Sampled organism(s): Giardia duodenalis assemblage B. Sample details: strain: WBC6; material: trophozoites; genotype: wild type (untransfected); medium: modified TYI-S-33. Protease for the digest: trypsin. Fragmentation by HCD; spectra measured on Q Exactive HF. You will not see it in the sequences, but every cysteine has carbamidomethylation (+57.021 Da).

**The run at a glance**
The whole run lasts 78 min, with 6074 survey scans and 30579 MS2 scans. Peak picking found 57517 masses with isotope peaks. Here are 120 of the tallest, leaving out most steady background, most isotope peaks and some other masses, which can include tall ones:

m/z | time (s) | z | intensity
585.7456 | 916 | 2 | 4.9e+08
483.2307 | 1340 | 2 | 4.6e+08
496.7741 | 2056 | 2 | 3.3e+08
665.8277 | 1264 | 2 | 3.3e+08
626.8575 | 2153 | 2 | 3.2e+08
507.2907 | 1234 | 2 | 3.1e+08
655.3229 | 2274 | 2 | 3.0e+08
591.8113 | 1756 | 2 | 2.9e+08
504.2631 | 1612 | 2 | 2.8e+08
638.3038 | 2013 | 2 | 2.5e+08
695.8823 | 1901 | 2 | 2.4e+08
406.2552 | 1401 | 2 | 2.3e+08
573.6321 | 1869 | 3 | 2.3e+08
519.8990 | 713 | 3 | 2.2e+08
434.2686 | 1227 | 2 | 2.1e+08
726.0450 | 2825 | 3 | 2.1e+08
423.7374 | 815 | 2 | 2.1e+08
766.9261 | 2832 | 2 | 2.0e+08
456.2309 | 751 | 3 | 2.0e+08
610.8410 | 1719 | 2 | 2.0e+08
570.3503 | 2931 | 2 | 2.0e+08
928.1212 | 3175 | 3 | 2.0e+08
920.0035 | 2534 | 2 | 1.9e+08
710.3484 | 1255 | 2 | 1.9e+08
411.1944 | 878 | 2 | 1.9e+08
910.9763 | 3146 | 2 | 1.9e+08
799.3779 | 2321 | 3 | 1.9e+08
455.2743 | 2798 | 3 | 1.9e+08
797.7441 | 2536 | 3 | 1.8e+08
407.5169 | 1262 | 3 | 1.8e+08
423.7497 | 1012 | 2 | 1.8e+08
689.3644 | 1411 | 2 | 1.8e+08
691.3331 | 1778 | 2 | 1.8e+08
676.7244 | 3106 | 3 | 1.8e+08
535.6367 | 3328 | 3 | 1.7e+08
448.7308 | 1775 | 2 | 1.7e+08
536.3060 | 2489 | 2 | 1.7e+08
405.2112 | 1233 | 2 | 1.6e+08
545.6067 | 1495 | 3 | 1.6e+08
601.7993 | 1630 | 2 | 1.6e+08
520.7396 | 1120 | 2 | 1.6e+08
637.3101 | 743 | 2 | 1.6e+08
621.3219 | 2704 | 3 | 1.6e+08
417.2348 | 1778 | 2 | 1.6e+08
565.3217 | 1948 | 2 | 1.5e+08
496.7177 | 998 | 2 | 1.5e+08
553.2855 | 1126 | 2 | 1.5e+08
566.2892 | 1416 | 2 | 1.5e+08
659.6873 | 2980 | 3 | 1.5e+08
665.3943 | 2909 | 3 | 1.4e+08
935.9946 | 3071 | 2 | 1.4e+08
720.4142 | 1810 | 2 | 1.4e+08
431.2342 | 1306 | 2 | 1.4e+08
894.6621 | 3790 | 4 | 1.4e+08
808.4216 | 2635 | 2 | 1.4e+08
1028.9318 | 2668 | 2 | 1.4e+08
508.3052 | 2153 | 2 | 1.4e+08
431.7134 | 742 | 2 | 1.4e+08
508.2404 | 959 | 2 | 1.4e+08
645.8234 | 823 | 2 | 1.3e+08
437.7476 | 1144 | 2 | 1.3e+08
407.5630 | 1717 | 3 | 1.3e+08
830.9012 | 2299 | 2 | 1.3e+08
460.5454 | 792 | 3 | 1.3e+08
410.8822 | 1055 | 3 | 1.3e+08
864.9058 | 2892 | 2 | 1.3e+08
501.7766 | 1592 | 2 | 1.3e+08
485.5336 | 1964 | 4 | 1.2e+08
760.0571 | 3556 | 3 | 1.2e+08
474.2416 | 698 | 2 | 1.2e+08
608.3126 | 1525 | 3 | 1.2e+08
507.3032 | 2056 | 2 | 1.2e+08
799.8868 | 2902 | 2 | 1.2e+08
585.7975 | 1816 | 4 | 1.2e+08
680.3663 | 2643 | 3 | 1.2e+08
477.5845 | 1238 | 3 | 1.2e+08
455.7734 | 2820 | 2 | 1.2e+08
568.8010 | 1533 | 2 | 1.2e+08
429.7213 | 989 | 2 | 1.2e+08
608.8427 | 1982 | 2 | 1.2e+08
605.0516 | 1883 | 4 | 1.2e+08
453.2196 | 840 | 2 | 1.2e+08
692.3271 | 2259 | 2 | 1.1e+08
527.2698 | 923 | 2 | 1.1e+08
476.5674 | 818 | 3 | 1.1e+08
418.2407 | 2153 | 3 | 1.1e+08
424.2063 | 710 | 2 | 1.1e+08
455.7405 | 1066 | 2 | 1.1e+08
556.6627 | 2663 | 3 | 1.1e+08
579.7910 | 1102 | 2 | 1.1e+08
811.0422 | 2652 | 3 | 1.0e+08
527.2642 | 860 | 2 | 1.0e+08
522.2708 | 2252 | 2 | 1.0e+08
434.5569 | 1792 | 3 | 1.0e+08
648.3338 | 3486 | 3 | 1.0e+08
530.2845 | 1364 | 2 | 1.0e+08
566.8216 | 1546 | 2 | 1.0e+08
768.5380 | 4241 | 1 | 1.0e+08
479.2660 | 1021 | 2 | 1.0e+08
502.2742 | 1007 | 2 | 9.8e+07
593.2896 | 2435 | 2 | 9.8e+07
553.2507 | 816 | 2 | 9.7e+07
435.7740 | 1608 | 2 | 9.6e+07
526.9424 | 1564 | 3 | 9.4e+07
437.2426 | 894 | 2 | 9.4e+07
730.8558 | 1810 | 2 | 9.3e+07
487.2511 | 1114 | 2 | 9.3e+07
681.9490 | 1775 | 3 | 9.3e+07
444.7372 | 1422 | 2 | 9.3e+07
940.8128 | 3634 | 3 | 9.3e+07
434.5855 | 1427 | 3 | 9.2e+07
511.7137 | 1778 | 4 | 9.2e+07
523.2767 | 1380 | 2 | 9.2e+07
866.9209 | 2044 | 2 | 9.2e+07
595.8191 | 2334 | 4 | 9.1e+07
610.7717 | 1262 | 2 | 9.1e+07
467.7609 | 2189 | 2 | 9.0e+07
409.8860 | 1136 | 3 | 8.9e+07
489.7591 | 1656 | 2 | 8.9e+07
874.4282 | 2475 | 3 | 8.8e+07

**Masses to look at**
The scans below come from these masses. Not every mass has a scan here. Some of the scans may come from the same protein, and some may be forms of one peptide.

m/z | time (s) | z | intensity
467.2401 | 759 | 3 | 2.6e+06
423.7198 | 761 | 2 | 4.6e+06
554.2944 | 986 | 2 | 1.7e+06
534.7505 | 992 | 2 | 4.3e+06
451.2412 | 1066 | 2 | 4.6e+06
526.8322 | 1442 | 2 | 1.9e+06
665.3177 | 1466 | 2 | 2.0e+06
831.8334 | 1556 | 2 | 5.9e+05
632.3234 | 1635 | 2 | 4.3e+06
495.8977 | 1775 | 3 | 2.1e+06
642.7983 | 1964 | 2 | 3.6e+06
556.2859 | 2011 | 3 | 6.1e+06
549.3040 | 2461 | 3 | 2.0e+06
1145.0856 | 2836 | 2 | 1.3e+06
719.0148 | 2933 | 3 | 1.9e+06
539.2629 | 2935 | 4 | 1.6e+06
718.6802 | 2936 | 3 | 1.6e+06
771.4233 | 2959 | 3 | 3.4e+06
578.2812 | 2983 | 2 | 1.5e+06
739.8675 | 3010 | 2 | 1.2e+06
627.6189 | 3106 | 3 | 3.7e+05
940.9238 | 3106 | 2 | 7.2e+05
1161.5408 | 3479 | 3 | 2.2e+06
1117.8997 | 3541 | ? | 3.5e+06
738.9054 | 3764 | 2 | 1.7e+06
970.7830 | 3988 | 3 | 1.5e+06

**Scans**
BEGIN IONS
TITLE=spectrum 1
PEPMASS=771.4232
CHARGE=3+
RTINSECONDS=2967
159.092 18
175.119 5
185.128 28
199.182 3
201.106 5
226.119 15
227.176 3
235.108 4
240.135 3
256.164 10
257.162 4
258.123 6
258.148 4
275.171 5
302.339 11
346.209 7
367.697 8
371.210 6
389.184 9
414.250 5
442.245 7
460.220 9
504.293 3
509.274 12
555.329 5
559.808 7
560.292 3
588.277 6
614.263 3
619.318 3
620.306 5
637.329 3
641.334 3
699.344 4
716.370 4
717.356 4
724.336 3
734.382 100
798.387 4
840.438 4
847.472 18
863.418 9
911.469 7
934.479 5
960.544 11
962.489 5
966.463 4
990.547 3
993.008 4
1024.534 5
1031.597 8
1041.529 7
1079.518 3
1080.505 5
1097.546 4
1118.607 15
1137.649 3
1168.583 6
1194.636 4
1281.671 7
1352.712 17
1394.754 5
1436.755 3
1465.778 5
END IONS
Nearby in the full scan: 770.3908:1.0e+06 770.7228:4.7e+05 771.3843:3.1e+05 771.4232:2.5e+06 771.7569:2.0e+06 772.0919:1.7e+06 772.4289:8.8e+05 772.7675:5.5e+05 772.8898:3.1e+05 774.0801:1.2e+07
Best hit: AIAWLIAHNQYAIIPQYAQK
Assignment confidence: 0.99
From: Clathrin heavy chain (QR46_0544, A0A132NZG0)
Ions assigned:
- 159.092: immonium W
- 185.128: b2
- 199.182: int(LI-CO)
- 226.119: int(PQ)
- 227.176: int(LI)
- 235.108: int(YA)
- 256.164: b3
- 257.162: y2-H2O
- 258.123: int(AW)
- 258.148: y2-NH3
- 275.171: y2
- 346.209: y3
- 367.697: y6^2
- 371.210: int(IAW)
- 389.184: int(PQY)
- 414.250: a4
- 442.245: b4
- 460.220: int(PQYA)
- 509.274: y4
- 555.329: b5
- 559.808: b10^2
- 588.277: int(PQYAQ)
- 620.306: y5-NH3
- 637.329: y5
- 641.334: b11^2
- 717.356: y6-NH3
- 734.382: y6
- 847.472: y7
- 960.544: y8
- 990.547: b9
- 1031.597: y9
- 1118.607: b10
- 1194.636: y10
- 1281.671: b11
- 1352.712: b12
- 1436.755: y12
- 1465.778: b13

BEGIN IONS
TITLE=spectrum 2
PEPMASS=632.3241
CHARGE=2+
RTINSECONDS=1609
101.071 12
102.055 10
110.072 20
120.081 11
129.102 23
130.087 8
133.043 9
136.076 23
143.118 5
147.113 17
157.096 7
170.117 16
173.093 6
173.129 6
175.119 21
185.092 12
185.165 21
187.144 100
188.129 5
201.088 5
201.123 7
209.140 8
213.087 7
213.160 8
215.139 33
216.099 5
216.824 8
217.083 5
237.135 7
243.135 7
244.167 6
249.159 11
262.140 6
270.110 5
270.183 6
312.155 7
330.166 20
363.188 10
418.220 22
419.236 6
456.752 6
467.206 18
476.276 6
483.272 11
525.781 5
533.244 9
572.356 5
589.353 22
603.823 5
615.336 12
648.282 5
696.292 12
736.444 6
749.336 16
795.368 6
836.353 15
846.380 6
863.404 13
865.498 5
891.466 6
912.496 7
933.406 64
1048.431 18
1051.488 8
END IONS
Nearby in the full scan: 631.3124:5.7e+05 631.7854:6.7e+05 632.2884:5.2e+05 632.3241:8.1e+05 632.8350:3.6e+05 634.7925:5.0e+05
Best hit: LVCSSQFPTPK
Assignment confidence: 0.90
From: Clathrin heavy chain (QR46_0544, A0A132NZG0)
Ions assigned:
- 101.071: immonium Q
- 120.081: immonium F
- 129.102: y1-H2O
- 130.087: y1-NH3
- 133.043: immonium C(cam)
- 147.113: y1
- 185.165: a2
- 213.160: b2
- 244.167: y2
- 1051.488: y9
Likely interfering peptide: TLDPSTDDGWR, 2+, precursor 631.79. Ions: y1 175.119, b2 215.139, b3 330.166, y3 418.220, y4 533.244, y7 836.353, y8 933.406, y9 1048.431

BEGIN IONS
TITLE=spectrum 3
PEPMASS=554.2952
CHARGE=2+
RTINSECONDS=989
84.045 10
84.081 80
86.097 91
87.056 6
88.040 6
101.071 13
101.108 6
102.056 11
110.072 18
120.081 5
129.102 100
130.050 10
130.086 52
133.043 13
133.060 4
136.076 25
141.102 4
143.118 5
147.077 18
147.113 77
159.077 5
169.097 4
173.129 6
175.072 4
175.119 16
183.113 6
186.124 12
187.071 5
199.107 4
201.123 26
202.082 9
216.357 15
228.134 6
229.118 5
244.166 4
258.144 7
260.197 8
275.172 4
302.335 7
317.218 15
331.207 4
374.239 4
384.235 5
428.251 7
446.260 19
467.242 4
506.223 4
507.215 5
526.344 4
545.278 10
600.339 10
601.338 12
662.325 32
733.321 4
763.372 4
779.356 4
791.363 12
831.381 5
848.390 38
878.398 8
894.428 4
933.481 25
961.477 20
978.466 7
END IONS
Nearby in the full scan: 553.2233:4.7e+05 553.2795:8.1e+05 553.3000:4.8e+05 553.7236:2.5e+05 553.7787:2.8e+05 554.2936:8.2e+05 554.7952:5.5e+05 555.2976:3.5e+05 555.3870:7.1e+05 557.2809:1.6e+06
Best hit: LNRYDEGIK
Assignment confidence: 0.99
From: Clathrin heavy chain (QR46_0544, A0A132NZG0)
Ions assigned:
- 84.045: immonium E-H2O
- 84.081: immonium K-NH3
- 86.097: immonium L/I
- 87.056: immonium N
- 88.040: immonium D
- 101.108: immonium K
- 102.056: immonium E
- 129.102: y1-H2O
- 130.086: y1-NH3
- 136.076: immonium Y
- 147.113: y1
- 159.077: int(EG-CO)
- 187.071: int(EG)
- 228.134: b2
- 260.197: y2
- 317.218: y3
- 384.235: b3
- 428.251: y4-H2O
- 446.260: y4
- 662.325: b5
- 763.372: a6
- 791.363: b6
- 848.390: b7
- 933.481: a8
- 961.477: b8

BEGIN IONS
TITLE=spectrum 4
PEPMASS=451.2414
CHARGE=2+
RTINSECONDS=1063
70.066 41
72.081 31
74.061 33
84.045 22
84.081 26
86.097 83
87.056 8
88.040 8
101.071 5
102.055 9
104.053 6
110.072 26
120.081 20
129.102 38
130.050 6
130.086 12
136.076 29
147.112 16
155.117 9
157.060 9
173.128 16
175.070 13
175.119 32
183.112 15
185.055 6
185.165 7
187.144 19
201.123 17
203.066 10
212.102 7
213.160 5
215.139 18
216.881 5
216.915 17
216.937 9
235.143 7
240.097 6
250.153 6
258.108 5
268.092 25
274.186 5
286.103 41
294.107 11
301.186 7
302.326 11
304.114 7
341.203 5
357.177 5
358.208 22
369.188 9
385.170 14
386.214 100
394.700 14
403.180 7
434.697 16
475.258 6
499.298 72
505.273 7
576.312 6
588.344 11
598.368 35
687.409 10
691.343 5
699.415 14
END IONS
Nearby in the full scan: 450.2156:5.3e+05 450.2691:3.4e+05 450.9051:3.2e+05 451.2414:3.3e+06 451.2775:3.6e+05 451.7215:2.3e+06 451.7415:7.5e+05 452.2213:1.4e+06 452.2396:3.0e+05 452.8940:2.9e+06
Best hit: DSTVIPNR
Assignment confidence: 0.99
From: Clathrin heavy chain (QR46_0544, A0A132NZG0)
Ions assigned:
- 70.066: immonium P
- 72.081: immonium V
- 74.061: immonium T
- 86.097: immonium L/I
- 87.056: immonium N
- 88.040: a1
- 173.128: int(TV-CO)
- 175.070: a2
- 175.119: y1
- 183.112: int(TV-H2O)
- 185.055: b2-H2O
- 185.165: int(VI-CO)
- 201.123: int(TV)
- 203.066: b2
- 212.102: int(PN)
- 213.160: int(VI)
- 250.153: y4^2
- 286.103: b3-H2O
- 304.114: b3
- 341.203: y6-H2O^2
- 369.188: y3-NH3
- 385.170: b4-H2O
- 386.214: y3
- 403.180: b4
- 499.298: y4
- 598.368: y5
- 699.415: y6

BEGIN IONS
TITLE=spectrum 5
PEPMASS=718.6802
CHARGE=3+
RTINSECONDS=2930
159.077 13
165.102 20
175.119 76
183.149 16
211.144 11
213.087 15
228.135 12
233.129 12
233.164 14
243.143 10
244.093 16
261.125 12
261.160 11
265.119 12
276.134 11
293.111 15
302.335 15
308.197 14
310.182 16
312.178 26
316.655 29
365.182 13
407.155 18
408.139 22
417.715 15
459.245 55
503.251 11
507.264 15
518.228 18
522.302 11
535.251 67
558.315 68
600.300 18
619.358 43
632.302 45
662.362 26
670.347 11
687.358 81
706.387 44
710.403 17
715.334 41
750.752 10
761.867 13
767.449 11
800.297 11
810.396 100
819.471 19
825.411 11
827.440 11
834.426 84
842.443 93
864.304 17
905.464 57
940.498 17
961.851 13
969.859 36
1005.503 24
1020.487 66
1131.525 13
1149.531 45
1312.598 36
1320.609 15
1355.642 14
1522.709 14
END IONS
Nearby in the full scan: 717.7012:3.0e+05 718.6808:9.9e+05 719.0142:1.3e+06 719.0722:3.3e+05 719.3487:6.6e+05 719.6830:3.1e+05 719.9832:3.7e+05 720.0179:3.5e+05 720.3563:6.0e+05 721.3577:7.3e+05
Best hit: KNEYPPLYEDAFEVFHR
Assignment confidence: 0.99
From: Clathrin heavy chain (QR46_0544, A0A132NZG0)
Ions assigned:
- 175.119: y1
- 183.149: int(PL-CO)
- 211.144: int(PL)
- 233.129: int(YP-CO)
- 243.143: b2
- 244.093: int(NE)
- 261.125: int(YP)
- 265.119: int(EY-CO)
- 293.111: int(EY)
- 308.197: int(PPL)
- 312.178: y2
- 316.655: b5^2
- 365.182: b6^2
- 407.155: int(NEY)
- 408.139: int(YED)
- 417.715: y6^2
- 459.245: y3
- 503.251: b8^2
- 518.228: b4-NH3
- 535.251: b4
- 558.315: y4
- 600.300: int(PPLYE)
- 632.302: b5
- 687.358: y5
- 715.334: int(PPLYED)
- 761.867: y12^2
- 810.396: y13^2
- 825.411: b7-NH3
- 834.426: y6
- 842.443: b7
- 905.464: y7
- 1005.503: b8
- 1020.487: y8
- 1131.525: y9-H2O
- 1149.531: y9
- 1312.598: y10
- 1320.609: b11

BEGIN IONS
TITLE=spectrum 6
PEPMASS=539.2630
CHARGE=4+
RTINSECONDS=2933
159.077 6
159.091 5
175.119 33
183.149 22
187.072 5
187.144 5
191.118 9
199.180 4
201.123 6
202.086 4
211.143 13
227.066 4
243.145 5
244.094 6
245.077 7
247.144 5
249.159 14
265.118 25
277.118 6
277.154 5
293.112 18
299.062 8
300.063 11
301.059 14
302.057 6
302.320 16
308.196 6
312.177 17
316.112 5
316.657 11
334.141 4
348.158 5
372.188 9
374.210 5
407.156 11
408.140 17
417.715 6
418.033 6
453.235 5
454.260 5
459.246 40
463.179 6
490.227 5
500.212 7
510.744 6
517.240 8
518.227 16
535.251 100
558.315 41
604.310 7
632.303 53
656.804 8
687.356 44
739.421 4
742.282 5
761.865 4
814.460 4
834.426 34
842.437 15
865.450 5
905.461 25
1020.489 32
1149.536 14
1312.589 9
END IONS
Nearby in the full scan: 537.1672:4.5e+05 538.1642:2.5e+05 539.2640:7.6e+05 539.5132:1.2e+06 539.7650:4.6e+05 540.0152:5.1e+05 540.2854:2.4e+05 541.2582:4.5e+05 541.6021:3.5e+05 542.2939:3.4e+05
Same neutral mass as scan 5, at another charge and at about the same time. Shared peaks include scan 5's y5, y6, y6^2, y7, y8, y9, y10 and y12^2.
Best hit: KNEYPPLYEDAFEVFHR
Assignment confidence: 0.99
From: Clathrin heavy chain (QR46_0544, A0A132NZG0)
Ions assigned:
- 159.077: int(DA-CO)
- 175.119: y1
- 183.149: int(PL-CO)
- 187.072: int(DA)
- 211.143: int(PL)
- 227.066: int(ED-H2O)
- 243.145: b2
- 244.094: int(NE)
- 245.077: int(ED)
- 247.144: int(VF)
- 249.159: int(LY-CO)
- 265.118: int(EY-CO)
- 277.118: int(FE)
- 277.154: int(LY)
- 293.112: int(EY)
- 308.196: int(PPL)
- 312.177: y2
- 316.112: int(EDA)
- 316.657: b5^2
- 334.141: int(DAF)
- 348.158: int(AFE)
- 372.188: b3
- 374.210: int(PLY)
- 407.156: int(NEY)
- 408.140: int(YED)
- 417.715: y6^2
- 453.235: y7^2
- 459.246: y3
- 463.179: int(EDAF)
- 510.744: y8^2
- 517.240: b4-H2O
- 518.227: b4-NH3
- 535.251: b4
- 558.315: y4
- 604.310: a5
- 632.303: b5
- 656.804: y10^2
- 687.356: y5
- 761.865: y12^2
- 834.426: y6
- 842.437: b7
- 905.461: y7
- 1020.489: y8
- 1149.536: y9
- 1312.589: y10

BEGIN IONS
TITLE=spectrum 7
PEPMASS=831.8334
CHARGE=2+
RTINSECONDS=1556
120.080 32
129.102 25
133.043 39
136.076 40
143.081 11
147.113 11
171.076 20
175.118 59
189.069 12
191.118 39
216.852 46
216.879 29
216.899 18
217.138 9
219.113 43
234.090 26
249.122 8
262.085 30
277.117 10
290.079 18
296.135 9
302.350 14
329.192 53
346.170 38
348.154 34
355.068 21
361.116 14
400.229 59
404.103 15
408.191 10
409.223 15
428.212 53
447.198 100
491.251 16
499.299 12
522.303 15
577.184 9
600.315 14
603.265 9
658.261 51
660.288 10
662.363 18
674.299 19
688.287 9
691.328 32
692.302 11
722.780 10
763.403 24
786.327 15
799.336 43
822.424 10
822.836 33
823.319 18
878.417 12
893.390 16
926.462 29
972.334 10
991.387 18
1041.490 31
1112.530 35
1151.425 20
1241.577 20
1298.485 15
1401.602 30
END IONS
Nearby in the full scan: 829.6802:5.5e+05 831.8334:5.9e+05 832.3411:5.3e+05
Best hit: AFEFCDSDAECRR
Assignment confidence: 0.99
From: Clathrin heavy chain (QR46_0544, A0A132NZG0)
Ions assigned:
- 120.080: immonium F
- 133.043: immonium C(cam)
- 175.118: y1
- 191.118: a2
- 219.113: b2
- 348.154: b3
- 361.116: int(AEC)
- 447.198: y7^2
- 491.251: y3
- 603.265: y4-NH3
- 658.261: y10^2
- 674.299: y5-NH3
- 691.328: y5
- 722.780: y11^2
- 822.836: precursor-H2O^2
- 823.319: precursor-NH3^2
- 893.390: y7
- 972.334: b8
- 991.387: y8-NH3
- 1151.425: y9-NH3
- 1298.485: y10-NH3

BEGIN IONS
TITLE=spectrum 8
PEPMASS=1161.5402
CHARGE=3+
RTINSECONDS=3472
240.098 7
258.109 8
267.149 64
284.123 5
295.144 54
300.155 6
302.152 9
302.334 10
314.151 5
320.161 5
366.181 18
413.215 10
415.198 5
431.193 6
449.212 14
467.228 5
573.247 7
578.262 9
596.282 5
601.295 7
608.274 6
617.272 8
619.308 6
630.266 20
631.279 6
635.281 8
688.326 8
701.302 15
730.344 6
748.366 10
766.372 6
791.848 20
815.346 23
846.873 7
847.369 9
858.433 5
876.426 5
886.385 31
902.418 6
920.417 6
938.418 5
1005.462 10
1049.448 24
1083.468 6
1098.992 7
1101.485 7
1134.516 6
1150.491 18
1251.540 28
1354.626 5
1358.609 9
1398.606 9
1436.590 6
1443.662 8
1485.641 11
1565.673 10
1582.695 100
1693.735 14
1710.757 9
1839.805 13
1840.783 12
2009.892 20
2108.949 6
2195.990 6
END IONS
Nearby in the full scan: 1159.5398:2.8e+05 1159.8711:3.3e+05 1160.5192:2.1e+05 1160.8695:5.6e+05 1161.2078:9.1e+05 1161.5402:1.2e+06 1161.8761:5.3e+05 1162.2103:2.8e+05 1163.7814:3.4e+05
Best hit: FFATEGLGDYLASVGLEQPSFTTYANAGCHEK at M+2
Assignment confidence: 0.75
Next best: FFATEGLGDYLASVGLEQ(+0.98)PSFTTYANAGCHEK at M+1 (confidence 0.25)
The extra dalton could be deamidation or an isotope peak.
From: Clathrin heavy chain (QR46_0544, A0A132NZG0)
Ions assigned under the best match:
- 240.098: int(EQ-H2O)
- 258.109: int(EQ)
- 267.149: a2
- 295.144: b2
- 300.155: int(EGL)
- 302.152: int(FAT-H2O)
- 320.161: int(FAT)
- 366.181: b3
- 413.215: y3
- 449.212: b4-H2O
- 467.228: b4
- 573.247: y4
- 578.262: b5-H2O
- 617.272: y11-H2O^2
- 630.266: y5
- 635.281: b6-H2O
- 701.302: y6
- 748.366: b7-H2O
- 766.372: b7
- 791.848: y14^2
- 815.346: y7
- 846.873: y15-H2O^2
- 847.369: y15-NH3^2
- 886.385: y8
- 938.418: b9
- 1005.462: y18^2
- 1049.448: y9
- 1083.468: b10-H2O
- 1101.485: b10
- 1150.491: y10
- 1251.540: y11
- 1354.626: b13-H2O
- 1398.606: y12
- 1485.641: y13
- 1565.673: y14-NH3
- 1582.695: y14
- 1693.735: y15-NH3
- 1710.757: y15
- 1839.805: y16
- 2009.892: y18
- 2108.949: y19
- 2195.990: y20

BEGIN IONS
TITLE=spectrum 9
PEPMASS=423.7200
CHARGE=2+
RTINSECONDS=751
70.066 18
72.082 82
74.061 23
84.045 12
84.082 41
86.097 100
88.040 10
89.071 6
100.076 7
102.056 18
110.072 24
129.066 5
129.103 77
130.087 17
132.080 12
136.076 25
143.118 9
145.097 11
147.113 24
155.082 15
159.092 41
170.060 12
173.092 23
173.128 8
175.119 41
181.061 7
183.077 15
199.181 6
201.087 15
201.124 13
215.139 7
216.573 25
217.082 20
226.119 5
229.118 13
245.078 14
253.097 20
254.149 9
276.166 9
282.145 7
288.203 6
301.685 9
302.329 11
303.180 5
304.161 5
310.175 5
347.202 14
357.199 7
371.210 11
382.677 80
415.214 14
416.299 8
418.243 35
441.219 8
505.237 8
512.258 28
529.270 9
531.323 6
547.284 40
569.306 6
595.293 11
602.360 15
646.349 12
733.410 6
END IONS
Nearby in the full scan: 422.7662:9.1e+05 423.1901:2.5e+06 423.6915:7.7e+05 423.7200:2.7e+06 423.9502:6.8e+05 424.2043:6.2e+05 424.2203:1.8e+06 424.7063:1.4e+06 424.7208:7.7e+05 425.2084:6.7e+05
Best hit: EAVEAATR
Assignment confidence: 0.99
From: Clathrin heavy chain (QR46_0544, A0A132NZG0)
Ions assigned:
- 72.082: immonium V
- 74.061: immonium T
- 84.045: immonium E-H2O
- 102.056: a1
- 173.092: a2
- 175.119: y1
- 183.077: b2-H2O
- 201.087: b2
- 276.166: y2
- 282.145: b3-H2O
- 347.202: y3
- 418.243: y4
- 529.270: y5-H2O
- 547.284: y5
- 646.349: y6

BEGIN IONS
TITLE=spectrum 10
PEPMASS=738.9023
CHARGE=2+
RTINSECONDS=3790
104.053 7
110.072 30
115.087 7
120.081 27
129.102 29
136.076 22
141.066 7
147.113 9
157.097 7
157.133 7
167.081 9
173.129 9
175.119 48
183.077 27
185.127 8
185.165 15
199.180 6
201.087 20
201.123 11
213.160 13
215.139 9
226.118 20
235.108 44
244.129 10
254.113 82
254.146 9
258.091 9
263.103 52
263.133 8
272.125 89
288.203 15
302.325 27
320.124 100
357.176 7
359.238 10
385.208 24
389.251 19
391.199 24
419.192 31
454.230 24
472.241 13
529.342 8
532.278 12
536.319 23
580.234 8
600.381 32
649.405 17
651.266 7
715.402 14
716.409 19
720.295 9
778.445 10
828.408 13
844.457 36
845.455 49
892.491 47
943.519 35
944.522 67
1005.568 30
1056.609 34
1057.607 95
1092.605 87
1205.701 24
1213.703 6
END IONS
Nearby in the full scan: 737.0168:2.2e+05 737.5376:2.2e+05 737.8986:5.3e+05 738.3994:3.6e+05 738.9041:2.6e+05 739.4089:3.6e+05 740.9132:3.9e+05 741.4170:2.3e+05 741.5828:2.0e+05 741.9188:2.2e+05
Best hit: (+42.01)-ASALSINELFTLR
Assignment confidence: 0.90
From: Clathrin heavy chain (QR46_0544, A0A132NZG0)
Ions assigned:
- 120.081: immonium F
- 175.119: y1
- 183.077: b2-H2O
- 201.087: b2
- 244.129: a3
- 254.113: b3-H2O
- 272.125: b3
- 288.203: y2
- 357.176: int(INE)
- 385.208: b4
- 389.251: y3
- 454.230: b5-H2O
- 472.241: b5
- 536.319: y4
- 649.405: y5
- 778.445: y6
- 828.408: b8
- 892.491: y7
- 1005.568: y8
- 1092.605: y9
- 1205.701: y10
Likely interfering peptide: DFGVLVEDAGIALR, 2+, precursor 737.90. Ions: b2 263.103, b3 320.124, y3 359.238, b4 419.192, b5 532.278, y6 600.381, y8 844.457, y9 943.519, y10 1056.609

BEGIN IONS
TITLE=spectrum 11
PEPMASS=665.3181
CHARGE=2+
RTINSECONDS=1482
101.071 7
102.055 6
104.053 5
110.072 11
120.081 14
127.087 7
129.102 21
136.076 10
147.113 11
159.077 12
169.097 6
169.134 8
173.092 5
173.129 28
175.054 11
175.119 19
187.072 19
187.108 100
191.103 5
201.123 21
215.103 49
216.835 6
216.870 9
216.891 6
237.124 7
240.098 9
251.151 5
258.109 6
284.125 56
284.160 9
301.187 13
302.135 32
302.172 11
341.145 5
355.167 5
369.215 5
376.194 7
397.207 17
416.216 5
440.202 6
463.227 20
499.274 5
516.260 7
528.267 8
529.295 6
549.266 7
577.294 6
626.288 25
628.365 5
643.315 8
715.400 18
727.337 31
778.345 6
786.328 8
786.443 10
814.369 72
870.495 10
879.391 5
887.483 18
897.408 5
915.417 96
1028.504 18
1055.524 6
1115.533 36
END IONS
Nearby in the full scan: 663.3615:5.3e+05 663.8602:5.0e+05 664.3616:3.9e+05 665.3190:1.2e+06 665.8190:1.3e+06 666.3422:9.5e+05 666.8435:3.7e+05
Best hit: DVSLTSTYSNSR
Assignment confidence: 0.99
From: Clathrin heavy chain (QR46_0544, A0A132NZG0)
Ions assigned:
- 136.076: immonium Y
- 173.129: int(SL-CO)
- 175.119: y1
- 187.108: a2
- 201.123: int(SL)
- 215.103: b2
- 284.125: b3-H2O
- 284.160: int(SLT-H2O)
- 302.135: b3
- 302.172: int(SLT)
- 355.167: y6-H2O^2
- 376.194: y3
- 397.207: b4-H2O
- 463.227: y4
- 549.266: y10-H2O^2
- 626.288: y5
- 727.337: y6
- 814.369: y7
- 897.408: y8-H2O
- 915.417: y8
- 1028.504: y9
- 1115.533: y10
Likely interfering peptide: GEEQTASVIDGPK, 2+, precursor 665.83. Ions: y1 147.113, b2 187.072, y3 301.187, y4 416.216, y5 529.295, y6 628.365, y7 715.400, y9 887.483

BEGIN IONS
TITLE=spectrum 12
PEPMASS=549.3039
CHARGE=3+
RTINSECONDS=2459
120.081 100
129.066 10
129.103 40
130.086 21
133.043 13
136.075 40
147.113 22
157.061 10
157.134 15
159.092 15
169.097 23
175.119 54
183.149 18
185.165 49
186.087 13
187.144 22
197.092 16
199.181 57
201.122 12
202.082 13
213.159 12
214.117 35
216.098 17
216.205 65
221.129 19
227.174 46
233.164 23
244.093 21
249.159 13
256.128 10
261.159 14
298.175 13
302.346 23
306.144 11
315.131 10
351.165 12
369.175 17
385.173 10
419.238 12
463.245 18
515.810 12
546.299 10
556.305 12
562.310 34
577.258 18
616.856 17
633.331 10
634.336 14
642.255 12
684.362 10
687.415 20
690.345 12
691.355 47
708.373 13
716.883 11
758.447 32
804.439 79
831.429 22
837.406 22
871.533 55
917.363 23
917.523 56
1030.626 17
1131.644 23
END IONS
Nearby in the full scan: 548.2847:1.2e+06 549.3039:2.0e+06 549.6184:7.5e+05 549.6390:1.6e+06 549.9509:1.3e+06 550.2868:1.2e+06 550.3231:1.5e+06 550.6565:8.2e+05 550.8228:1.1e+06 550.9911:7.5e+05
Best hit: VNEATTILLEVCKR
Assignment confidence: 0.99
From: Clathrin heavy chain (QR46_0544, A0A132NZG0)
Ions assigned:
- 133.043: immonium C(cam)
- 175.119: y1
- 197.092: b2-NH3
- 214.117: b2
- 315.131: int(NEA)
- 463.245: y3
- 515.810: y8^2
- 562.310: y4
- 616.856: y10^2
- 691.355: y5
- 708.373: y12-NH3^2
- 716.883: y12^2
- 804.439: y6
- 917.523: y7
- 1030.626: y8
- 1131.644: y9

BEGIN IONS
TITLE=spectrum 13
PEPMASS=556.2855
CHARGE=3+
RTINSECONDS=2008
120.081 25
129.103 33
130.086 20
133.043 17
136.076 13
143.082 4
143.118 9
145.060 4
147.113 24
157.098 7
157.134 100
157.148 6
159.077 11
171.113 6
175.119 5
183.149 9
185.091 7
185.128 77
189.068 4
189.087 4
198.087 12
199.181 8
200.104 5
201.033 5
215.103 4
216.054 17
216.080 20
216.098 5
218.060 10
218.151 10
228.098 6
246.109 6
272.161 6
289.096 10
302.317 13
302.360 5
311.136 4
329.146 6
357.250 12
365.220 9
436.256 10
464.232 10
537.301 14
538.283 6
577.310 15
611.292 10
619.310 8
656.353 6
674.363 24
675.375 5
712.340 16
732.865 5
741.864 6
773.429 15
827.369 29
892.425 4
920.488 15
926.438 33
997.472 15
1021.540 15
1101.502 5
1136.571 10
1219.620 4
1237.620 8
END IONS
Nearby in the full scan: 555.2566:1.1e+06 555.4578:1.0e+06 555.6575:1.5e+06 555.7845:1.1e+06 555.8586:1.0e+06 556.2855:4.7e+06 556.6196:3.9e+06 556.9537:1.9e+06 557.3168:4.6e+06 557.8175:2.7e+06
Best hit: LASGTTDTFVHTAFAK
Assignment confidence: 0.99
From: Clathrin heavy chain (QR46_0544, A0A132NZG0)
Ions assigned:
- 120.081: immonium F
- 129.103: y1-H2O
- 130.086: y1-NH3
- 145.060: int(SG)
- 147.113: y1
- 157.134: a2
- 159.077: int(AS)
- 185.128: b2
- 198.087: int(ASG-H2O)
- 216.098: int(ASG)
- 218.151: y2
- 228.098: int(SGT-H2O)
- 246.109: int(SGT)
- 272.161: b3
- 365.220: y3
- 436.256: y4
- 537.301: y5
- 619.310: y11^2
- 656.353: y6-H2O
- 674.363: y6
- 732.865: y14-H2O^2
- 741.864: y14^2
- 773.429: y7
- 920.488: y8
- 1021.540: y9
- 1136.571: y10
- 1219.620: y11-H2O
- 1237.620: y11

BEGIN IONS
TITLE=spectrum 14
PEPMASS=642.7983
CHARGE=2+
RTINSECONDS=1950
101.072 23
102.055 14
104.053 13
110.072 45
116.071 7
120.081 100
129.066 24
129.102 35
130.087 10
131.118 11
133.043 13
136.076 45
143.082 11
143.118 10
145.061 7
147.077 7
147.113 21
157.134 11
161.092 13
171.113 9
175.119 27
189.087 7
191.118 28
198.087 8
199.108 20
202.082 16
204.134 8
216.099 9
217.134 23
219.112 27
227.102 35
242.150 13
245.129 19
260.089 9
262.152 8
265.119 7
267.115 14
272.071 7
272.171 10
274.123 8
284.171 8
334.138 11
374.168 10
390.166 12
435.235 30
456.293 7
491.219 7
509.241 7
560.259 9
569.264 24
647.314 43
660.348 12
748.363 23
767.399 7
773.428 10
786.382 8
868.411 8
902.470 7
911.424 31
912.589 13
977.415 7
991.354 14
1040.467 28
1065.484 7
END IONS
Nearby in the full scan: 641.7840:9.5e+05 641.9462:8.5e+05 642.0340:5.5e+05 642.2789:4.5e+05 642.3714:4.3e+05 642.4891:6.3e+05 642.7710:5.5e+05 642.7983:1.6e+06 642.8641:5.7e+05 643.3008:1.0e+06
Best hit: FPEYTPDYPR
Assignment confidence: 0.99
From: Clathrin heavy chain (QR46_0544, A0A132NZG0)
Ions assigned:
- 102.055: immonium E
- 120.081: immonium F
- 136.076: immonium Y
- 175.119: y1
- 217.134: a2
- 245.129: b2
- 272.171: y2
- 374.168: b3
- 390.166: int(PEY)
- 435.235: y3
- 560.259: y9-H2O^2
- 569.264: y9^2
- 647.314: y5
- 748.363: y6
- 911.424: y7
- 1040.467: y8

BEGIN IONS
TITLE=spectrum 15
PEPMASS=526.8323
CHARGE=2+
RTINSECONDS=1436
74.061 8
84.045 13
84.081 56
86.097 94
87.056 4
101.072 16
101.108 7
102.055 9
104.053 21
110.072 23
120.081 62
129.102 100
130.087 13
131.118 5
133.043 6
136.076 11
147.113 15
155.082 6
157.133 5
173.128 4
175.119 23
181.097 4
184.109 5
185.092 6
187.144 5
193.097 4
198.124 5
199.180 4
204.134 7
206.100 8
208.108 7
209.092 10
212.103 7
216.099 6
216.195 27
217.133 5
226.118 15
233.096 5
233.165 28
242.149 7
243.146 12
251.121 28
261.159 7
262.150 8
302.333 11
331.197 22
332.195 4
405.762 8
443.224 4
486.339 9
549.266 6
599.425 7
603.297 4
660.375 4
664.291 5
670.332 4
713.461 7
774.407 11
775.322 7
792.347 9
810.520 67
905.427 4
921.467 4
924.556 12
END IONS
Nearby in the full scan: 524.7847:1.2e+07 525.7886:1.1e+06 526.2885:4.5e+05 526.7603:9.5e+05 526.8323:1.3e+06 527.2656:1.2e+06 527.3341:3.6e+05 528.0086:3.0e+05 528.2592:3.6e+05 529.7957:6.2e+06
Best hit: KNPNIVVLR
Assignment confidence: 0.99
From: Clathrin heavy chain (QR46_0544, A0A132NZG0)
Ions assigned:
- 84.081: immonium K-NH3
- 86.097: immonium L/I
- 87.056: immonium N
- 101.108: a1
- 175.119: y1
- 226.118: b2-NH3
- 243.146: b2
- 405.762: y7^2
- 486.339: y4
- 599.425: y5
- 713.461: y6
- 810.520: y7
- 924.556: y8

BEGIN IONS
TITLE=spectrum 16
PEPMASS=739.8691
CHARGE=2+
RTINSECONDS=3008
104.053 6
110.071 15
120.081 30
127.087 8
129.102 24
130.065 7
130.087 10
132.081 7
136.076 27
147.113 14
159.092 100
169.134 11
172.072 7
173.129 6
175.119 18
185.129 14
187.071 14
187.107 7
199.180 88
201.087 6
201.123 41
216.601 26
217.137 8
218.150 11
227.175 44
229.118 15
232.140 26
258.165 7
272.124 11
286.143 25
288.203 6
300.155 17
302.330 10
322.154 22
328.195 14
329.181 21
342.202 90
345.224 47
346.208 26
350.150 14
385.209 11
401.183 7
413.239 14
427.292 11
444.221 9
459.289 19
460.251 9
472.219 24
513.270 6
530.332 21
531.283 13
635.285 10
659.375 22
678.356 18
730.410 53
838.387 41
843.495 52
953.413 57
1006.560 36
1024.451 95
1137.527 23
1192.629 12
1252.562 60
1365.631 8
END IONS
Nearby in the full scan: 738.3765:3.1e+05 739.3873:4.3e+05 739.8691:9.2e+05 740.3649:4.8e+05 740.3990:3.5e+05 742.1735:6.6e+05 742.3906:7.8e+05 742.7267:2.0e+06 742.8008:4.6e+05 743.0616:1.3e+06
Best hit: ILDIADCFADIGR
Assignment confidence: 0.99
From: Clathrin heavy chain (QR46_0544, A0A132NZG0)
Ions assigned:
- 120.081: immonium F
- 175.119: y1
- 185.129: int(IA)
- 187.071: int(AD)
- 199.180: a2
- 201.123: int(LD-CO)
- 227.175: b2
- 229.118: int(LD)
- 232.140: y2
- 300.155: int(DIA)
- 328.195: y3-NH3
- 342.202: b3
- 345.224: y3
- 413.239: int(LDIA)
- 460.251: y4
- 531.283: y5
- 678.356: y6
- 838.387: y7
- 953.413: y8
- 1024.451: y9
- 1137.527: y10
- 1252.562: y11

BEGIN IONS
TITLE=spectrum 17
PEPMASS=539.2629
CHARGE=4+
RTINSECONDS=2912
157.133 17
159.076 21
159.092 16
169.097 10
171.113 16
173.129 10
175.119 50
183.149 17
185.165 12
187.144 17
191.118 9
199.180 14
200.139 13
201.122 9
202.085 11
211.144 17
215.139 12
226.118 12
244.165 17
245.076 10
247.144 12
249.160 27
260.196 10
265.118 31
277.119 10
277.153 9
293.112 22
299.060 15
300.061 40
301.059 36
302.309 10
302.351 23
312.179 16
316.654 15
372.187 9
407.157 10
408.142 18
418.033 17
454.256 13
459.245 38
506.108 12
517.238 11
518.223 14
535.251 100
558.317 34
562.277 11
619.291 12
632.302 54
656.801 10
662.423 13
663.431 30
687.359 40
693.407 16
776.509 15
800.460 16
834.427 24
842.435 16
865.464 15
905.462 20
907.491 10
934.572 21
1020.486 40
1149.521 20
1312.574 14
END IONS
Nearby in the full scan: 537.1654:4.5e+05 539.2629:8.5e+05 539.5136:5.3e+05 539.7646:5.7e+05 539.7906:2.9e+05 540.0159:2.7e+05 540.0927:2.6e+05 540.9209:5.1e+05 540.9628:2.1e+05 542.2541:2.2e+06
Same precursor as scan 6 and at about the same time. Shared peaks include that scan's y4, y5, y6, y7, y8, y9, y10 and y10^2.
Best hit: KNEYPPLYEDAFEVFHR
Assignment confidence: 0.99
From: Clathrin heavy chain (QR46_0544, A0A132NZG0)
Ions assigned:
- 175.119: y1
- 183.149: int(PL-CO)
- 211.144: int(PL)
- 226.118: b2-NH3
- 245.076: int(ED)
- 247.144: int(VF)
- 249.160: int(LY-CO)
- 265.118: int(EY-CO)
- 277.119: int(FE)
- 277.153: int(LY)
- 293.112: int(EY)
- 312.179: y2
- 316.654: b5^2
- 372.187: b3
- 407.157: int(NEY)
- 408.142: int(YED)
- 459.245: y3
- 517.238: b4-H2O
- 518.223: b4-NH3
- 535.251: b4
- 558.317: y4
- 632.302: b5
- 656.801: y10^2
- 687.359: y5
- 834.427: y6
- 842.435: b7
- 905.462: y7
- 1020.486: y8
- 1149.521: y9
- 1312.574: y10

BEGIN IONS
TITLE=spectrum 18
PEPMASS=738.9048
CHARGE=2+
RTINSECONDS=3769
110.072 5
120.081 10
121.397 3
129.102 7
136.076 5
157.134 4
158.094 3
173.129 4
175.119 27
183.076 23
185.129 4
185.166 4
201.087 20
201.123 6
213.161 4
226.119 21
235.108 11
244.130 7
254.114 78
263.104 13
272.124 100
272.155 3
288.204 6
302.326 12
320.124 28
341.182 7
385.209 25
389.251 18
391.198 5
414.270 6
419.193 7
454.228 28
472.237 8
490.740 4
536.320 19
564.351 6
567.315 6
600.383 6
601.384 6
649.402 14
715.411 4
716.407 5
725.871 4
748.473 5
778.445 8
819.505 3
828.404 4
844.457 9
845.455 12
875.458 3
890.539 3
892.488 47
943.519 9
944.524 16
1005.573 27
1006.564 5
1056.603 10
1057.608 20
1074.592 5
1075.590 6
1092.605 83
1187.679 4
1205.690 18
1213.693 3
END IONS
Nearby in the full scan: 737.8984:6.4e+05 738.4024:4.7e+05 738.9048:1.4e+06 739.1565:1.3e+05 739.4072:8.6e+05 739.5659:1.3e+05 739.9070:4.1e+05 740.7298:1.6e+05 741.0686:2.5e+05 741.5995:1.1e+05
The same precursor as scan 10 and at about the same time. Shared peaks include that scan's y3, y4, y5, y6, y7, y8, y9 and y10.
Best hit: (+42.01)-ASALSINELFTLR
Assignment confidence: 0.99
From: Clathrin heavy chain (QR46_0544, A0A132NZG0)
Ions assigned:
- 120.081: immonium F
- 157.134: int(AL-CO)
- 158.094: y1-NH3
- 173.129: int(LS-CO)
- 175.119: y1
- 183.076: b2-H2O
- 185.129: int(AL)
- 201.087: b2
- 201.123: int(LS)
- 244.130: a3
- 254.114: b3-H2O
- 272.124: b3
- 288.204: y2
- 385.209: b4
- 389.251: y3
- 454.228: b5-H2O
- 472.237: b5
- 536.320: y4
- 567.315: b6-H2O
- 649.402: y5
- 778.445: y6
- 828.404: b8
- 875.458: y7-NH3
- 892.488: y7
- 1005.573: y8
- 1074.592: y9-H2O
- 1075.590: y9-H2O M+1
- 1092.605: y9
- 1187.679: y10-H2O
- 1205.690: y10

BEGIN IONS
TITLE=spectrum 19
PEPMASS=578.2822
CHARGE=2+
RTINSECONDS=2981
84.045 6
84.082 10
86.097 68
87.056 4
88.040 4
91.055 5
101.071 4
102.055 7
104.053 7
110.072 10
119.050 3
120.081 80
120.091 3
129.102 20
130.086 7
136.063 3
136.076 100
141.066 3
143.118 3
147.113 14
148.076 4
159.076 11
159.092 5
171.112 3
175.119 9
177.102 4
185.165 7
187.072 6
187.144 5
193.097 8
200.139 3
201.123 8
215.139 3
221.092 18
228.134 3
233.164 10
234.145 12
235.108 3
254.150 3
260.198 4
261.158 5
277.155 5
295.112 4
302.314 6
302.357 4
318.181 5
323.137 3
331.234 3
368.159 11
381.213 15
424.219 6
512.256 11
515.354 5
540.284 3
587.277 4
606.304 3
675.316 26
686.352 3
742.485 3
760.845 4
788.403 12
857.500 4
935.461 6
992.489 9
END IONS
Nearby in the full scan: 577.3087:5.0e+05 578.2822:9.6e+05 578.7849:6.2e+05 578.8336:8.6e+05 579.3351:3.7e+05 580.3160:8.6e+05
Best hit: YGFLYMFSK
Assignment confidence: 0.99
From: Clathrin heavy chain (QR46_0544, A0A132NZG0)
Ions assigned:
- 84.082: immonium K-NH3
- 86.097: immonium L/I
- 104.053: immonium M
- 120.081: immonium F
- 129.102: y1-H2O
- 130.086: y1-NH3
- 136.076: immonium Y
- 147.113: y1
- 193.097: a2
- 221.092: b2
- 233.164: int(FL-CO)
- 234.145: y2
- 235.108: int(FS)
- 261.158: int(FL)
- 277.155: int(LY)
- 295.112: int(YM)
- 318.181: int(GFL)
- 368.159: b3
- 381.213: y3
- 424.219: int(FLY)
- 512.256: y4
- 675.316: y5
- 788.403: y6
- 935.461: y7
- 992.489: y8

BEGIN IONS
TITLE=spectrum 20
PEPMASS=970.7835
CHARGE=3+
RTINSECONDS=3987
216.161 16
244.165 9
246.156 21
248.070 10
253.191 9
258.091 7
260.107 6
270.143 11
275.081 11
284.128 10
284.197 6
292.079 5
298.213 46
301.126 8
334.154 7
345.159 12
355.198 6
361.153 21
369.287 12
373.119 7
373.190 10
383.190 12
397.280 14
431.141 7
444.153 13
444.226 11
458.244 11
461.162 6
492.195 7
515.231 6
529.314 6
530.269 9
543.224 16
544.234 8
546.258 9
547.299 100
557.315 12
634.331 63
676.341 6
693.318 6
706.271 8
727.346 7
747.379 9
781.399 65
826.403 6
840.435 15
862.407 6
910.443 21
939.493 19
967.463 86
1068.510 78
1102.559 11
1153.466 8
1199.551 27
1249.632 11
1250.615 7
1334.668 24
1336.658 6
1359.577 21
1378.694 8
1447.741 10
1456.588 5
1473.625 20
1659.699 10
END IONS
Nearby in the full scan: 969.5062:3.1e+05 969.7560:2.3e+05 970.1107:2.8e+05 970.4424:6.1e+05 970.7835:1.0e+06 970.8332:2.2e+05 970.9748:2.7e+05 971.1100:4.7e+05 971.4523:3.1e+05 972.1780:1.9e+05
Best hit: LALVCPDAVYFWNCMTGEFSPGFAR at M+2
Assignment confidence: 0.99
From: Clathrin heavy chain (QR46_0544, A0A132NZG0)
Ions assigned:
- 246.156: y2
- 258.091: int(CP)
- 260.107: int(VC)
- 275.081: int(NC)
- 284.197: int(ALV)
- 292.079: int(CM)
- 298.213: b3
- 334.154: int(FW)
- 369.287: a4
- 373.119: int(CPD)
- 373.190: int(LVC)
- 383.190: int(PDAV)
- 397.280: b4
- 444.153: int(CPDA)
- 444.226: int(ALVC)
- 461.162: int(WNC)
- 529.314: a5
- 530.269: y5-NH3
- 546.258: int(PDAVY)
- 547.299: y5
- 557.315: b5
- 634.331: y6
- 781.399: y7
- 840.435: b8
- 910.443: y8
- 939.493: b9
- 967.463: y9
- 1068.510: y10
- 1102.559: b10
- 1199.551: y11
- 1249.632: b11
- 1359.577: y12
- 1456.588: y13-NH3
- 1473.625: y13
- 1659.699: y14

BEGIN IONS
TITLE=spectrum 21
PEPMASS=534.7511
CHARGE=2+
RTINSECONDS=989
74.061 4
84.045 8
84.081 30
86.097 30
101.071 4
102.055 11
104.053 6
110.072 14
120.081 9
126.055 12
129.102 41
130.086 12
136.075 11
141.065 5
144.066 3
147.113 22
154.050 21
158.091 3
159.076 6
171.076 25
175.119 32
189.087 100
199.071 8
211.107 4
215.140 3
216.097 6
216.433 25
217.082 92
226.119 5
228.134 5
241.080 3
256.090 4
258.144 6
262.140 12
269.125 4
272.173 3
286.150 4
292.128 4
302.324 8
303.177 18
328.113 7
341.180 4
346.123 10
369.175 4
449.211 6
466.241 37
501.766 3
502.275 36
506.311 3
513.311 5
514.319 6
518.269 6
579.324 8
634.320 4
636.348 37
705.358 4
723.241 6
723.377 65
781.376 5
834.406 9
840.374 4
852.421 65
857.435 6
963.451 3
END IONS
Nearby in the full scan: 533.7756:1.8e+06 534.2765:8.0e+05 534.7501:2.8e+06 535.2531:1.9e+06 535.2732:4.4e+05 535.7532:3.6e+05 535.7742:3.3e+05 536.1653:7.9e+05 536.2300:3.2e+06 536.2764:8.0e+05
Best hit: SEESGLYQR
Assignment confidence: 0.99
From: Clathrin heavy chain (QR46_0544, A0A132NZG0)
Ions assigned:
- 84.045: immonium E-H2O
- 86.097: immonium L/I
- 101.071: immonium Q
- 102.055: immonium E
- 136.075: immonium Y
- 158.091: y1-NH3
- 175.119: y1
- 189.087: a2
- 199.071: b2-H2O
- 217.082: b2
- 258.144: int(SGL)
- 286.150: y2-NH3
- 292.128: int(YQ)
- 303.177: y2
- 328.113: b3-H2O
- 346.123: b3
- 449.211: y3-NH3
- 466.241: y3
- 579.324: y4
- 636.348: y5
- 723.377: y6
- 834.406: y7-H2O
- 852.421: y7
- 963.451: y8-H2O

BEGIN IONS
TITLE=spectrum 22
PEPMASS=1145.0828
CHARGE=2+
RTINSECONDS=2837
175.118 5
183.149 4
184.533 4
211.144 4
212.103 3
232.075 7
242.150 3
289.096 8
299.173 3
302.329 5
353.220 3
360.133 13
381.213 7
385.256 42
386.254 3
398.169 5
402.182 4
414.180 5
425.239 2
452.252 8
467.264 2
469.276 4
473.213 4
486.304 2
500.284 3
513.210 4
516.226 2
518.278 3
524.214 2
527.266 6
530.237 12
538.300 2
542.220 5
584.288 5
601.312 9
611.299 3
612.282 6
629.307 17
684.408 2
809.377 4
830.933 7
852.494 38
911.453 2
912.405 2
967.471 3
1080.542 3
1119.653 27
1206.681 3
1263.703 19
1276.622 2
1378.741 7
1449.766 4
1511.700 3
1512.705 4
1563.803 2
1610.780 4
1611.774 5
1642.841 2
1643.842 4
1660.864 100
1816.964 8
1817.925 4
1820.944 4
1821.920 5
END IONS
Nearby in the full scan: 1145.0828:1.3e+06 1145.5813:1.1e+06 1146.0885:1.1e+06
Best hit: ACQLGVPNADGSPGIPAALDPIR
Assignment confidence: 0.99
From: Clathrin heavy chain (QR46_0544, A0A132NZG0)
Ions assigned:
- 175.118: y1
- 183.149: int(IP-CO)
- 211.144: int(IP)
- 212.103: int(PN)
- 232.075: b2
- 242.150: int(QL)
- 289.096: int(CQ)
- 299.173: int(QLG)
- 353.220: int(IPAA)
- 360.133: b3
- 385.256: y3
- 398.169: int(PNAD)
- 402.182: int(CQL)
- 473.213: b4
- 500.284: y4
- 513.210: b5-NH3
- 530.237: b5
- 542.220: int(PNADGS)
- 601.312: a6
- 611.299: b6-H2O
- 612.282: b6-NH3
- 629.307: b6
- 684.408: y6
- 830.933: y17^2
- 852.494: y8
- 1119.653: y11
- 1206.681: y12
- 1263.703: y13
- 1378.741: y14
- 1449.766: y15
- 1563.803: y16
- 1642.841: y17-H2O
- 1643.842: y17-NH3
- 1660.864: y17
- 1816.964: y19

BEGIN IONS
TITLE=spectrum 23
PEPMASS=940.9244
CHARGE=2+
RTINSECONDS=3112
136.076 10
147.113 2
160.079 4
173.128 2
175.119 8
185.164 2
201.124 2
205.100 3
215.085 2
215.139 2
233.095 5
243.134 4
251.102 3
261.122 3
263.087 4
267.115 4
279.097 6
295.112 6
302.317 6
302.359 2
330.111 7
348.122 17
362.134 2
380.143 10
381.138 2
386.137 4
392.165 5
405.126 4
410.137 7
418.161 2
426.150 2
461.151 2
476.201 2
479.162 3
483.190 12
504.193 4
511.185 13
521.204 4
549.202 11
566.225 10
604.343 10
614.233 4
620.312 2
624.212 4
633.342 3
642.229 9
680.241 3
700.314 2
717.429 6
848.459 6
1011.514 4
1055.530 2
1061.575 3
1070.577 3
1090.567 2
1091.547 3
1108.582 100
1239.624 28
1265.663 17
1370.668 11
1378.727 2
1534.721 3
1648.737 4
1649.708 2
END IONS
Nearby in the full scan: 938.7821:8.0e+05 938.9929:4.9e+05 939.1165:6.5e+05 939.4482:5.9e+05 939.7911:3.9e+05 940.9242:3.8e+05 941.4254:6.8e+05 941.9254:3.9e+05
Best hit: MTDYMMPYMISTLQR
Assignment confidence: 0.99
From: Clathrin heavy chain (QR46_0544, A0A132NZG0)
Ions assigned:
- 136.076: immonium Y
- 173.128: int(IS-CO)
- 175.119: y1
- 201.124: int(IS)
- 205.100: a2
- 215.085: b2-H2O
- 215.139: int(TL)
- 233.095: b2
- 251.102: int(DY-CO)
- 261.122: int(PY)
- 263.087: int(MM)
- 267.115: int(YM-CO)
- 279.097: int(DY)
- 295.112: int(YM)
- 330.111: b3-H2O
- 348.122: b3
- 362.134: int(TDY-H2O)
- 380.143: int(TDY)
- 392.165: int(MPY)
- 410.137: int(DYM)
- 426.150: int(YMM)
- 483.190: a4
- 511.185: b4
- 604.343: y5
- 614.233: a5
- 620.312: y10^2
- 624.212: b5-H2O
- 642.229: b5
- 717.429: y6
- 848.459: y7
- 1011.514: y8
- 1090.567: y9-H2O
- 1091.547: y9-NH3
- 1108.582: y9
- 1239.624: y10
- 1370.668: y11
- 1648.737: y13

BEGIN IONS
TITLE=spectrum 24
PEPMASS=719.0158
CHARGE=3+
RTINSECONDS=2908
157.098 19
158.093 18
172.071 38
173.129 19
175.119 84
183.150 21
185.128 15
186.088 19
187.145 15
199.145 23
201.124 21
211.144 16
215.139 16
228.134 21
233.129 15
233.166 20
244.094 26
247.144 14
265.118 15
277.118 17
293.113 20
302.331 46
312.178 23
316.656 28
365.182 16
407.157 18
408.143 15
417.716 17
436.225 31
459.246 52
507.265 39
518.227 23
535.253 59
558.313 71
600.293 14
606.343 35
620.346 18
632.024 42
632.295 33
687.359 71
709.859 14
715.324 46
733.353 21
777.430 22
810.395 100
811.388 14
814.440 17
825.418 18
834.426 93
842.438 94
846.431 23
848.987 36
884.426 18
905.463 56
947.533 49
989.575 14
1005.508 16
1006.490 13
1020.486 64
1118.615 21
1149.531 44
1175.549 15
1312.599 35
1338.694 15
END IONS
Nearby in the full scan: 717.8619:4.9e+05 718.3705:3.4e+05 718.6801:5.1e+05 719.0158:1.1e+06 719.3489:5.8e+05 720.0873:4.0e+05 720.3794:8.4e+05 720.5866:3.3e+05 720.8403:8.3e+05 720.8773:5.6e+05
Best hit: KNEYPPLYEDAFEVFHR at M+1
Assignment confidence: 0.99
From: Clathrin heavy chain (QR46_0544, A0A132NZG0)
Ions assigned:
- 158.093: y1-NH3
- 175.119: y1
- 183.150: int(PL-CO)
- 211.144: int(PL)
- 244.094: int(NE)
- 247.144: int(VF)
- 265.118: int(EY-CO)
- 277.118: int(FE)
- 293.113: int(EY)
- 312.178: y2
- 316.656: b5^2
- 365.182: b6^2
- 407.157: int(NEY)
- 408.143: int(YED)
- 417.716: y6^2
- 459.246: y3
- 518.227: b4-NH3
- 535.253: b4
- 558.313: y4
- 687.359: y5
- 715.324: int(PPLYED)
- 810.395: y13^2
- 814.440: a7
- 825.418: b7-NH3
- 834.426: y6
- 842.438: b7
- 905.463: y7
- 1005.508: b8
- 1020.486: y8
- 1149.531: y9
- 1312.599: y10

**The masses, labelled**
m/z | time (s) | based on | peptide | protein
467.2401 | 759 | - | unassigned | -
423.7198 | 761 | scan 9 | EAVEAATR | Clathrin heavy chain (A0A132NZG0)
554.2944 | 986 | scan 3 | LNRYDEGIK | Clathrin heavy chain (A0A132NZG0)
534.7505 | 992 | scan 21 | SEESGLYQR | Clathrin heavy chain (A0A132NZG0)
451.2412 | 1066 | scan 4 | DSTVIPNR | Clathrin heavy chain (A0A132NZG0)
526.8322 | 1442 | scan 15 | KNPNIVVLR | Clathrin heavy chain (A0A132NZG0)
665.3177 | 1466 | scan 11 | DVSLTSTYSNSR | Clathrin heavy chain (A0A132NZG0)
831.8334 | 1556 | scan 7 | AFEFCDSDAECRR | Clathrin heavy chain (A0A132NZG0)
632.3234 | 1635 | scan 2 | LVCSSQFPTPK | Clathrin heavy chain (A0A132NZG0)
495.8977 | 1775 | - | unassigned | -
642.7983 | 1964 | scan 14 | FPEYTPDYPR | Clathrin heavy chain (A0A132NZG0)
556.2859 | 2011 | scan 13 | LASGTTDTFVHTAFAK | Clathrin heavy chain (A0A132NZG0)
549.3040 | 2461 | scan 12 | VNEATTILLEVCKR | Clathrin heavy chain (A0A132NZG0)
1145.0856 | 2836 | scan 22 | ACQLGVPNADGSPGIPAALDPIR | Clathrin heavy chain (A0A132NZG0)
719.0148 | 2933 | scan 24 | KNEYPPLYEDAFEVFHR at M+1 | Clathrin heavy chain (A0A132NZG0)
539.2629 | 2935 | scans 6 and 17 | KNEYPPLYEDAFEVFHR | Clathrin heavy chain (A0A132NZG0)
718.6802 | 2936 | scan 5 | KNEYPPLYEDAFEVFHR | Clathrin heavy chain (A0A132NZG0)
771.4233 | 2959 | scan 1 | AIAWLIAHNQYAIIPQYAQK | Clathrin heavy chain (A0A132NZG0)
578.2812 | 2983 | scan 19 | YGFLYMFSK | Clathrin heavy chain (A0A132NZG0)
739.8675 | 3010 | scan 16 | ILDIADCFADIGR | Clathrin heavy chain (A0A132NZG0)
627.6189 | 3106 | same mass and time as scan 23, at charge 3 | MTDYMMPYMISTLQR | Clathrin heavy chain (A0A132NZG0)
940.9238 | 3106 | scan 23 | MTDYMMPYMISTLQR | Clathrin heavy chain (A0A132NZG0)
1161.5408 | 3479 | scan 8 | FFATEGLGDYLASVGLEQPSFTTYANAGCHEK at M+2 (uncertain) | Clathrin heavy chain (A0A132NZG0)
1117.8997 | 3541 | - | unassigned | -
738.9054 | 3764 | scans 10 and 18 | (+42.01)-ASALSINELFTLR | Clathrin heavy chain (A0A132NZG0)
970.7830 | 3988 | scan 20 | LALVCPDAVYFWNCMTGEFSPGFAR at M+2 | Clathrin heavy chain (A0A132NZG0)

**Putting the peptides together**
- Scans 1, 2, 3, 4, 5, 6, 7, 8, 9, 10, 11, 12, 13, 14, 15, 16, 17, 18, 19, 20, 21, 22, 23 and 24: 20 peptides of Clathrin heavy chain (QR46_0544, A0A132NZG0). These scans cover residues 2-14, 74-82, 120-156, 282-290, 479-540, 582-608, 655-676, 964-979, 1221-1237, 1393-1400, 1444-1451, 1643-1665, 1750-1758, 1788-1798 and 1829-1843 of its 1874 residues.